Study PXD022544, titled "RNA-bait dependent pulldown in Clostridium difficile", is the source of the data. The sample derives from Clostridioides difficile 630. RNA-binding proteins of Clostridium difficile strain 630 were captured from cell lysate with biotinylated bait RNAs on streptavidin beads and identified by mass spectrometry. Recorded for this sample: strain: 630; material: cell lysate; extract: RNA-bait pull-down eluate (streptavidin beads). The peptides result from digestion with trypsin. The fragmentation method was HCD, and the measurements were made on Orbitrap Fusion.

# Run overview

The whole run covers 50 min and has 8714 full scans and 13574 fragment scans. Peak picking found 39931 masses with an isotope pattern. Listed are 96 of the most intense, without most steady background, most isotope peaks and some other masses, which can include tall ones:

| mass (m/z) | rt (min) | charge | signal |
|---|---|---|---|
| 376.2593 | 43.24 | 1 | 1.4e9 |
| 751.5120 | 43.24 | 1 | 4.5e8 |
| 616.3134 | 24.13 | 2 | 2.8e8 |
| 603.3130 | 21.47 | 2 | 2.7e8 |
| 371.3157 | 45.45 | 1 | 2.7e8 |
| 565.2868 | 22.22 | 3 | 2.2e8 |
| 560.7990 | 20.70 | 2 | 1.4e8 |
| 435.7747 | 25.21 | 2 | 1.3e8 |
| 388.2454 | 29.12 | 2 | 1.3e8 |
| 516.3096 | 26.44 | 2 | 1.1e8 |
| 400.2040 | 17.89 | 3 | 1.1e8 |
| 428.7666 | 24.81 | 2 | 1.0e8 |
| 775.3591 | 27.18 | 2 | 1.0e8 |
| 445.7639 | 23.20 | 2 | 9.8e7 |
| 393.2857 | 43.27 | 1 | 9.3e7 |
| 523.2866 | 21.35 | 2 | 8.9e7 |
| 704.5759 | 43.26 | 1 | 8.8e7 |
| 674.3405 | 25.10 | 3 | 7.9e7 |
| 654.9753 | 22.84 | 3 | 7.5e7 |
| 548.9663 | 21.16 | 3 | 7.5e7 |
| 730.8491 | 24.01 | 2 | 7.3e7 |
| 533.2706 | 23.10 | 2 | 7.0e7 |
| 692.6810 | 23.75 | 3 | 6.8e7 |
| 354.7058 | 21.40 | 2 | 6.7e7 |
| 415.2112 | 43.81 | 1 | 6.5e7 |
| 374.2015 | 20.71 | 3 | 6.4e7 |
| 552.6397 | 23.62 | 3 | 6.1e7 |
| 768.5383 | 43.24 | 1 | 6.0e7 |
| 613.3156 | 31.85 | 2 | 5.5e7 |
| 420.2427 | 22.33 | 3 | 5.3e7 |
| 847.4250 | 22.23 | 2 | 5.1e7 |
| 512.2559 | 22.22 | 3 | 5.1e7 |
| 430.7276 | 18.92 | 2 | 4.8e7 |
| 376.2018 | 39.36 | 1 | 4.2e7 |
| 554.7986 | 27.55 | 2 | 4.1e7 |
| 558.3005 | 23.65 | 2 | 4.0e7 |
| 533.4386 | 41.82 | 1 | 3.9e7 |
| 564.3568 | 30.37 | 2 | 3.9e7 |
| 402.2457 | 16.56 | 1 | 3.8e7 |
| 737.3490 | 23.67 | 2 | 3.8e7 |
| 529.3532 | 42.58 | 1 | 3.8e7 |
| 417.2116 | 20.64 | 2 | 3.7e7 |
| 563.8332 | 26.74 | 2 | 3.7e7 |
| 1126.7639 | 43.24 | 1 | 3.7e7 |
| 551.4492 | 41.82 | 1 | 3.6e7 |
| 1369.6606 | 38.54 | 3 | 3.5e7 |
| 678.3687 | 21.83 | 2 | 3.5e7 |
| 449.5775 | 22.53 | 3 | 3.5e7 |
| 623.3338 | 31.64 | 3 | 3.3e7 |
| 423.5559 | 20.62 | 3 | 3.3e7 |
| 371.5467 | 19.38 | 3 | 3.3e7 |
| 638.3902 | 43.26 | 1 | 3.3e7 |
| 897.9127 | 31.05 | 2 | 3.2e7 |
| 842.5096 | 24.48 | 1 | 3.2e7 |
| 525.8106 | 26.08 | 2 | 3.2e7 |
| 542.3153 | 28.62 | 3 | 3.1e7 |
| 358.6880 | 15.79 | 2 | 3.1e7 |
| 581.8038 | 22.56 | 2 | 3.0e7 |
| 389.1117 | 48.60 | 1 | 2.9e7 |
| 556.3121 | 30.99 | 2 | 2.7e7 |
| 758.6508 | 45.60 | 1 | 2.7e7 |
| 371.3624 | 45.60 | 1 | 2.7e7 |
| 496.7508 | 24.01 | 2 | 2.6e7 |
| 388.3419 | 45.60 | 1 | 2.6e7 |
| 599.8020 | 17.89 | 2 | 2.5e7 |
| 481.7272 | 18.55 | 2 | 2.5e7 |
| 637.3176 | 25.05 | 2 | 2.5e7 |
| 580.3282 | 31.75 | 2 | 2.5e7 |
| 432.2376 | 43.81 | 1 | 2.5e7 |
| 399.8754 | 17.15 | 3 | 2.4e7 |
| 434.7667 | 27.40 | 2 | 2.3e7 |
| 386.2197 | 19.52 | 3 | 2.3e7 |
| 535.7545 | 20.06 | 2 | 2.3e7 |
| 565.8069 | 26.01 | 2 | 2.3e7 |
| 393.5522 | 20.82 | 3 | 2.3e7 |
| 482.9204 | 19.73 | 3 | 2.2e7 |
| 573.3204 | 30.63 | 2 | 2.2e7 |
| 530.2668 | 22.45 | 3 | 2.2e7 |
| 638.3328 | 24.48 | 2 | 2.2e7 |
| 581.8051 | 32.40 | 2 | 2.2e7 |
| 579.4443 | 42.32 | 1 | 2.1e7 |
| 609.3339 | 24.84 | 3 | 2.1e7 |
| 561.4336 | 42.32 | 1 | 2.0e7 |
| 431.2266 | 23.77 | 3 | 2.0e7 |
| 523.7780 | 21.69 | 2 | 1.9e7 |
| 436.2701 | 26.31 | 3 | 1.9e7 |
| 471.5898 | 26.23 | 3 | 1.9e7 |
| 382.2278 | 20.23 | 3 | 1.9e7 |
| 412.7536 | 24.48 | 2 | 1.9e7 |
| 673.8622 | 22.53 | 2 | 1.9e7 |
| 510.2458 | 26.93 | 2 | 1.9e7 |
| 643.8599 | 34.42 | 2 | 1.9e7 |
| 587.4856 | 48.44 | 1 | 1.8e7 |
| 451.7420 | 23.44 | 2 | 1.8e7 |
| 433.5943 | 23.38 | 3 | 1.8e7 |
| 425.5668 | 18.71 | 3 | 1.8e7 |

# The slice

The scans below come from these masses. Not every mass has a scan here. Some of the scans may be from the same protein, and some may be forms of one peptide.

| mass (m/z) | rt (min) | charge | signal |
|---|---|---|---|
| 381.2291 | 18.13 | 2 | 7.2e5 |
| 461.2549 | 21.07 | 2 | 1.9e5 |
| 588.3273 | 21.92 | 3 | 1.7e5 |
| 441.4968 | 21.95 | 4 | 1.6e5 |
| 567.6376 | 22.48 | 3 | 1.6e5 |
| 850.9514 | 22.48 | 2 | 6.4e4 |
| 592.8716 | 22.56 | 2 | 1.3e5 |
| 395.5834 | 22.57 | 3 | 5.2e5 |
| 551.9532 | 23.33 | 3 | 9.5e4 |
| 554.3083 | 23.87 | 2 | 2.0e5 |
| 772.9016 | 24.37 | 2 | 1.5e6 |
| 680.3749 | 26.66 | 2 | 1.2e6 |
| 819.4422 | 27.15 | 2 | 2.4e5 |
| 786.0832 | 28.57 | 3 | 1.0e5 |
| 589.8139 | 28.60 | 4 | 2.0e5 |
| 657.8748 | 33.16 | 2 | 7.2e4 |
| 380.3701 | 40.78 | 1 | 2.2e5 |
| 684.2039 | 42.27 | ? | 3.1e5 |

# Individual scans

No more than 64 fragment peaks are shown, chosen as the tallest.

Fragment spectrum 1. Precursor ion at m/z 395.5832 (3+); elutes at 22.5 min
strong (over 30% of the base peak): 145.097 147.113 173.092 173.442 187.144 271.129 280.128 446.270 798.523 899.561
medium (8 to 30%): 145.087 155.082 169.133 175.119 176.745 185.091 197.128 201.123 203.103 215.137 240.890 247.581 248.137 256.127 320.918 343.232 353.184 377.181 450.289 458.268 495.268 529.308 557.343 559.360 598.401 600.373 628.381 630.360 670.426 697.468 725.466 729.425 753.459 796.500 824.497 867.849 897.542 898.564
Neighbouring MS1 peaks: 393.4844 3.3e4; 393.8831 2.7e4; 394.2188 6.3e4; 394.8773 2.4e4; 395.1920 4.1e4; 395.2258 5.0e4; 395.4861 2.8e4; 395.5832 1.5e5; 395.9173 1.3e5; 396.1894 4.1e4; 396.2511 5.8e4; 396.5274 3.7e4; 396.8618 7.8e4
Candidates, best first:
1. ITATTVRVPVK	99%
Labelled peaks: y1 (147.113), a2 (187.144), b2-H2O (197.128), b2 (215.137), y3 (343.232), y8++ (450.289), int TTVR (458.268), y5 (598.401), y6 (697.468), y7 (798.523), b8-H2O (824.497), y8 (899.561)

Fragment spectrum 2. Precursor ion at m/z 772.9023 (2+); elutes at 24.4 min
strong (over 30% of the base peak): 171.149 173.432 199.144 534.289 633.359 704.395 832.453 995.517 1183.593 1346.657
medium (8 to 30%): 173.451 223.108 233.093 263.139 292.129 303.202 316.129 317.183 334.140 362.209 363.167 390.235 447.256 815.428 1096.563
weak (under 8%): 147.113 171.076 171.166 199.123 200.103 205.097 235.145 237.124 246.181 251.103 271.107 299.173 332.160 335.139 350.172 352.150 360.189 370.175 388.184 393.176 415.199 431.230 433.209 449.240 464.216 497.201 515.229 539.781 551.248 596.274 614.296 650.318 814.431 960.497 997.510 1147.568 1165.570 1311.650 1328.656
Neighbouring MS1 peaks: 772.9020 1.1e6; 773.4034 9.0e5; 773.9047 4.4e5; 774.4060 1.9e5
Candidates, best first:
1. VVYSTYQAVSGSGVK	99%
Labelled peaks: y1 (147.113), a2 (171.149), b2 (199.144), int QA (200.103), int YS-CO (223.108), int YS-H2O (233.093), int VY-CO (235.145), y2 (246.181), int YS (251.103), int VY (263.139), int YQ (292.129), int QAV (299.173), y3 (303.202), y7++ (317.183), int VYS-H2O (332.160), int YST-H2O (334.140), int VYS (350.172), int YST (352.150), b3 (362.209), int YQA (363.167), y4 (390.235), int TYQ (393.176), b4-H2O (431.230), y5 (447.256), b4 (449.240), int TYQA (464.216), y6 (534.289), y11-H2O++ (539.781), y7 (633.359), y8 (704.395), y9-NH3 (815.428), y9 (832.453), y10 (995.517), y11 (1096.563), y12 (1183.593), y13-H2O (1328.656), y13 (1346.657)

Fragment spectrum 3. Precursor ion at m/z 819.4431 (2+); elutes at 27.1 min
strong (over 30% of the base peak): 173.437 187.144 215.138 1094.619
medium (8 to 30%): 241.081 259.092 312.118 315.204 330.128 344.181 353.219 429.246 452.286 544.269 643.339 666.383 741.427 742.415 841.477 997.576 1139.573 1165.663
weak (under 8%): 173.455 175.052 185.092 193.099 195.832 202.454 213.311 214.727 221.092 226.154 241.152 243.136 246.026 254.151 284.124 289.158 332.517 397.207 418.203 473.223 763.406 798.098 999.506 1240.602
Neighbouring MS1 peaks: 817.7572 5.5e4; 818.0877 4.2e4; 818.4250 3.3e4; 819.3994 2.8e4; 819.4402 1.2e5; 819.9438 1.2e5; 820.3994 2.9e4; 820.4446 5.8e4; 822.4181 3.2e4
Candidates, best first:
1. TLEEAPGVVVVDNPAK	99%
Labelled peaks: a2 (187.144), b2 (215.138), int EE-H2O (241.081), int LE (243.136), int PGV (254.151), int EE (259.092), int EEA-H2O (312.118), y3 (315.204), int EEA (330.128), b3 (344.181), int PGVV (353.219), y4 (429.246), int PGVVV (452.286), b4 (473.223), b5 (544.269), y6 (643.339), y7 (742.415), y8 (841.477), y10 (997.576), b11 (1094.619), y12 (1165.663)

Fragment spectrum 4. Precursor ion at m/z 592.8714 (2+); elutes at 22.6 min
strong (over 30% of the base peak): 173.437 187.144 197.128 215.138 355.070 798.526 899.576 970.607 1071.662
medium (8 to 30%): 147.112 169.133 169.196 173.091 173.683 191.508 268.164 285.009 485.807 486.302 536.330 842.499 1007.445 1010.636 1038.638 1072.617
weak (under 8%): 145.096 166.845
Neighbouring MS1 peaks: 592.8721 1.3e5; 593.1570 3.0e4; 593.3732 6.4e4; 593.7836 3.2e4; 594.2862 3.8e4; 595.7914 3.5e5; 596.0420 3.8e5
The same neutral mass as scan 1, at another charge and at about the same time. Shared peaks include scan 1's b2, y1, y7 and y8.
Candidates, best first:
1. ITATTVRVPVK	99%
Labelled peaks: int TA-CO (145.096), y1 (147.112), int TA (173.091), a2 (187.144), b2-H2O (197.128), b2 (215.138), b3-H2O (268.164), y9++ (485.807), y10++ (536.330), y7 (798.526), b8 (842.499), y8 (899.576), y9 (970.607), a10 (1010.636), b10 (1038.638), y10 (1071.662)

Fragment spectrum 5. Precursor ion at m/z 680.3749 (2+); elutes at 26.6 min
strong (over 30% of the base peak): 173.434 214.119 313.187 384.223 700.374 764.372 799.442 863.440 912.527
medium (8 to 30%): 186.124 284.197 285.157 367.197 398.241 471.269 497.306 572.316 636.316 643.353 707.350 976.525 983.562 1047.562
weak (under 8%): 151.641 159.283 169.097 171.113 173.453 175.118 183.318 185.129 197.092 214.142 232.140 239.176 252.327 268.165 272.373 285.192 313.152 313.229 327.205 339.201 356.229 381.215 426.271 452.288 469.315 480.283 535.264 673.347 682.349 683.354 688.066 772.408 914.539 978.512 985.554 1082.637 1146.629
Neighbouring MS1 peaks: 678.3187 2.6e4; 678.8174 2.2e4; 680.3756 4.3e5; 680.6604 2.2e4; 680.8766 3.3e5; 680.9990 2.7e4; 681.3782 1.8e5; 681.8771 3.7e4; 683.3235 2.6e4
Candidates, best first:
1. VNVAIVGATGM[Oxidation]VGR	99%
Labelled peaks: int VA (171.113), y1 (175.118), int AI (185.129), a2 (186.124), b2-NH3 (197.092), b2 (214.119), y2 (232.140), int VAI (284.197), int NVA (285.157), a3 (285.192), b3 (313.187), a4 (356.229), b4-NH3 (367.197), b4 (384.223), int NVAI (398.241), a5 (469.315), y5-CH4SO (471.269), b5-NH3 (480.283), b5 (497.306), y5 (535.264), y6-CH4SO (572.316), y6 (636.316), y7-CH4SO (643.353), y8-CH4SO (700.374), y7 (707.350), y8 (764.372), y9-CH4SO (799.442), y9 (863.440), y10-CH4SO (912.527), y10 (976.525), y11-CH4SO (983.562), y11 (1047.562), y12-CH4SO (1082.637), y12 (1146.629)

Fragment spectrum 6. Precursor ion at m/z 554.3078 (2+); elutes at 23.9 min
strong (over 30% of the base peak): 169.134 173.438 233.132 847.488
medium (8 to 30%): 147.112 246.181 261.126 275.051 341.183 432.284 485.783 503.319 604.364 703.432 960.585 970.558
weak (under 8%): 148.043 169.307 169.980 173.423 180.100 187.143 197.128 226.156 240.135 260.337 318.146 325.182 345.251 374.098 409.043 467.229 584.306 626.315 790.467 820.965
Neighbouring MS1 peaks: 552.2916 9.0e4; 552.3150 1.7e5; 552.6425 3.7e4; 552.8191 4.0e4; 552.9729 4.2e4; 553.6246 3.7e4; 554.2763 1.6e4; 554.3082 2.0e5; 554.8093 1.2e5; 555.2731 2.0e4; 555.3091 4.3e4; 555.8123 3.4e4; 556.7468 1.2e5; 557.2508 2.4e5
Candidates, best first:
1. M[Oxidation]IGSVTASVVK	99%
Labelled peaks: y1 (147.112), b2-CH4SO (197.128), a2 (233.132), y2 (246.181), b2 (261.126), b3 (318.146), b4-CH4SO (341.183), y3 (345.251), y4 (432.284), y5 (503.319), y6 (604.364), y7 (703.432), y8 (790.467), y9 (847.488), y10 (960.585)

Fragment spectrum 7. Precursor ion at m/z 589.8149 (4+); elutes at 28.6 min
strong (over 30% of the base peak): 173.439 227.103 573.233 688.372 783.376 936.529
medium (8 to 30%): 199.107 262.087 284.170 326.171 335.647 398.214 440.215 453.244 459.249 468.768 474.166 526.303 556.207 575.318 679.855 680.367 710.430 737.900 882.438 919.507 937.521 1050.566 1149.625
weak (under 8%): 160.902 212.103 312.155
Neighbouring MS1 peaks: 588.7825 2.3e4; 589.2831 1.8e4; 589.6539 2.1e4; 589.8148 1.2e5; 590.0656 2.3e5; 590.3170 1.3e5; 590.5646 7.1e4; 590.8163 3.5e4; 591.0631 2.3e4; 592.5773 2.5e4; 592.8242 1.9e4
Candidates, best first:
1. M[Oxidation]NPDVPLVVPEVNPEAIKNHK	99%
Labelled peaks: int PE-CO (199.107), int NP (212.103), int PE (227.103), b2 (262.087), y2 (284.170), int PDV (312.155), int VPE (326.171), y3 (398.214), int PEVN (440.215), y12+++ (459.249), y8++ (468.768), b4 (474.166), y4 (526.303), b5-NH3 (556.207), b5 (573.233), y10++ (575.318), y12-NH3++ (679.855), y12++ (688.372), y6 (710.430), y13++ (737.900), b7 (783.376), b8 (882.438), y8-NH3 (919.507), y8 (936.529), y9 (1050.566), y10 (1149.625)

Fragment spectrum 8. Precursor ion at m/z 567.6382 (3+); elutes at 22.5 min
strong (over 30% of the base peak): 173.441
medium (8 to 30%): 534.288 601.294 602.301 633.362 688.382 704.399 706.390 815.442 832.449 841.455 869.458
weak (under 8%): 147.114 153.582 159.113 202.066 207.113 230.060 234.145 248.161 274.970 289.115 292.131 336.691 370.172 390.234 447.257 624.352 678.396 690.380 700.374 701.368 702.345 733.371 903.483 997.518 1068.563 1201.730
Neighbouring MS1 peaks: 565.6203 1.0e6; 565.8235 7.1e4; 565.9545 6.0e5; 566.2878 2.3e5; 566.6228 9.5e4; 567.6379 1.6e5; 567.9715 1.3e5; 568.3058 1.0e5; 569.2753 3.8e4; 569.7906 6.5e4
Compared with scan 2, this peptide measures about 156.10 Da heavier. Shared peaks include that scan's y1, y4, y5, y6, y7, y8 and y9.
Candidates, best first:
1. RVVYSTYQAVSGSGVK	99%
Labelled peaks: y1 (147.114), int SGSG (289.115), y4 (390.234), y5 (447.257), y6 (534.288), y7 (633.362), a6 (678.396), b6-H2O (688.382), y8 (704.399), b6 (706.390), y9-NH3 (815.442), y9 (832.449), b7 (869.458), b8 (997.518), b9 (1068.563)

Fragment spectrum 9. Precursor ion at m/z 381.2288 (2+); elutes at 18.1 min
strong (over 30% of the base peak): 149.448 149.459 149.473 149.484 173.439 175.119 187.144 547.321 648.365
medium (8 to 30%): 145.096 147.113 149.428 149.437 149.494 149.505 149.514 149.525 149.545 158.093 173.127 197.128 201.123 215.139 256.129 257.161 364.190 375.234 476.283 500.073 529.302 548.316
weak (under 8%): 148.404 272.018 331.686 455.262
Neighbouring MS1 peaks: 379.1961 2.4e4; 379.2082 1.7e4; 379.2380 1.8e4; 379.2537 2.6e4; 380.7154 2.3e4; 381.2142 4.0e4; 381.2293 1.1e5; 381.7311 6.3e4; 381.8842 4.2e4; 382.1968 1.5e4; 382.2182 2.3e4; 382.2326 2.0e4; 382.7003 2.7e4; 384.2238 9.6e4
Against scan 1, the neutral mass is about 423.28 Da lighter. Shared peaks include scan 1's b2. Moved by the same mass: scan 1's y5 to 175.119 (y1 here), y7 to 375.234 (y3 here), y8 to 476.283 (y4 here).
Candidates, best first:
1. ITATTVR	99%
Labelled peaks: y1-NH3 (158.093), y1 (175.119), a2 (187.144), b2-H2O (197.128), b2 (215.139), y2-NH3 (257.161), y3 (375.234), y4 (476.283), y5-H2O (529.302), y5 (547.321), y6 (648.365)

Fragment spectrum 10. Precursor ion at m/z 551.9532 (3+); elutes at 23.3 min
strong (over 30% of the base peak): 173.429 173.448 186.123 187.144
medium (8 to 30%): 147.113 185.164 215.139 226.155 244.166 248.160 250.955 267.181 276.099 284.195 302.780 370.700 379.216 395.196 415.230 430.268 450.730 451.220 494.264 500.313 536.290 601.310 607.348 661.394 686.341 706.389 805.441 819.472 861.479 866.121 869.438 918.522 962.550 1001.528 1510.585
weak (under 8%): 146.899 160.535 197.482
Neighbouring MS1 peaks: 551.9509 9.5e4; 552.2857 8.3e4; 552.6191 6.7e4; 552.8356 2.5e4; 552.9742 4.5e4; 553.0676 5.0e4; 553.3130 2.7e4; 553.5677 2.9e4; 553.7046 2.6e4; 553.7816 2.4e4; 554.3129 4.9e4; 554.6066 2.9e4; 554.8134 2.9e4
Candidates, best first:
1. KAKEDNVDFIVM[Oxidation]TK	90%
Labelled peaks: y1 (147.113), y2 (248.160), y3 (395.196), y4-CH4SO (430.268), b8++ (450.730), y4 (494.264), y5 (607.348), b6 (686.341), y7-CH4SO (805.441), y7 (869.438)

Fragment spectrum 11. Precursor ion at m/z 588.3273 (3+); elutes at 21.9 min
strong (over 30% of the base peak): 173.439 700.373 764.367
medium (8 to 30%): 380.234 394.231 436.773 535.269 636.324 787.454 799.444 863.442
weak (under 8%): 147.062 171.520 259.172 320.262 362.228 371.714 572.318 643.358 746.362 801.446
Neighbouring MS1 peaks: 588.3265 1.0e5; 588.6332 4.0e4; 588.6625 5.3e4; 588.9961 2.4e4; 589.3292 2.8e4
Compared with scan 5, this peptide measures about 403.22 Da heavier. Shared peaks include that scan's y5, y6, y8 and y9. Moved by the same mass: that scan's b4 to 787.454 (b7 here).
Candidates, best first:
1. M[Oxidation]KKVNVAIVGATGM[Oxidation]VGR	90%
Labelled peaks: b7++ (394.231), y5 (535.269), y6-CH4SO (572.318), y6 (636.324), b13++ (643.358), y8-CH4SO (700.373), y8-H2O (746.362), y8 (764.367), b7 (787.454), y9-CH4SO (799.444), y9 (863.442)

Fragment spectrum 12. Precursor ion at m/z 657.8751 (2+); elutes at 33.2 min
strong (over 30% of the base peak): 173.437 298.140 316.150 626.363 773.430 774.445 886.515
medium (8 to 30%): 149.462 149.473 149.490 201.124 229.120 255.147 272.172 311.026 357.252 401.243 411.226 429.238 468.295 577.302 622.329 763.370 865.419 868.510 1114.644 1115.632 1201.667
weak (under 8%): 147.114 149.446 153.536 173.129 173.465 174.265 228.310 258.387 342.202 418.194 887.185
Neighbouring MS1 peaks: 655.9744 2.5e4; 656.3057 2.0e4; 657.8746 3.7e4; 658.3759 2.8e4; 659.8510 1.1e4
Candidates, best first:
1. LSDILFGTPVPR	99%
Labelled peaks: a2 (173.129), b2 (201.124), int DI (229.120), y2-NH3 (255.147), y2 (272.172), b3-H2O (298.140), b3 (316.150), int DIL (342.202), a4 (401.243), b4-H2O (411.226), b4 (429.238), y4 (468.295), y6 (626.363), y7 (773.430), y8-H2O (868.510), y8 (886.515), y10 (1114.644), y11 (1201.667)

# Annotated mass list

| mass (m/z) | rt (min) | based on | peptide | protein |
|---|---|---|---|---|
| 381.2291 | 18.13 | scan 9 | ITATTVR | asd |
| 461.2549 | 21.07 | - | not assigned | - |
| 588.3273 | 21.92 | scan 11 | M[Oxidation]KKVNVAIVGATGM[Oxidation]VGR | asd |
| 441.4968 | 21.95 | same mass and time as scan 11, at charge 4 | M[Oxidation]KKVNVAIVGATGM[Oxidation]VGR | asd |
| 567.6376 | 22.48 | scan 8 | RVVYSTYQAVSGSGVK | asd |
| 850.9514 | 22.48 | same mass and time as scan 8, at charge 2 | RVVYSTYQAVSGSGVK | asd |
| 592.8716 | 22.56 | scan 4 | ITATTVRVPVK | asd |
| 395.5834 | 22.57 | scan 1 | ITATTVRVPVK | asd |
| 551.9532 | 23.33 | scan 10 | KAKEDNVDFIVM[Oxidation]TK | Universal stress protein A (UspA) (Q18A09) |
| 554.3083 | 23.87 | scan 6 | M[Oxidation]IGSVTASVVK | Universal stress protein A (UspA) (Q18A09) |
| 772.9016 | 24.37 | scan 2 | VVYSTYQAVSGSGVK | asd |
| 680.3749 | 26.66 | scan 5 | VNVAIVGATGM[Oxidation]VGR | asd |
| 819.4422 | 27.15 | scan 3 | TLEEAPGVVVVDNPAK | asd |
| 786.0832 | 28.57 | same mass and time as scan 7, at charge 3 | M[Oxidation]NPDVPLVVPEVNPEAIKNHK | asd |
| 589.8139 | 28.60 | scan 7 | M[Oxidation]NPDVPLVVPEVNPEAIKNHK | asd |
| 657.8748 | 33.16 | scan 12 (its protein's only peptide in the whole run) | LSDILFGTPVPR | cooS1 (rests on one peptide) |
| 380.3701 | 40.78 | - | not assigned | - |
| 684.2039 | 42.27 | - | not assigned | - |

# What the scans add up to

- Scans 1, 2, 3, 4, 5, 7, 8, 9 and 11: 8 peptides of Aspartate-semialdehyde dehydrogenase (asd, Q17ZW9). These scans cover residues 1-17, 103-123, 151-166, 225-235 and 258-273 of its 333 residues.
- Scans 6 and 10: 2 peptides of Universal stress protein A (UspA) (CD630_08120, Q18A09). These scans cover residues 93-106 and 115-125 of its 136 residues.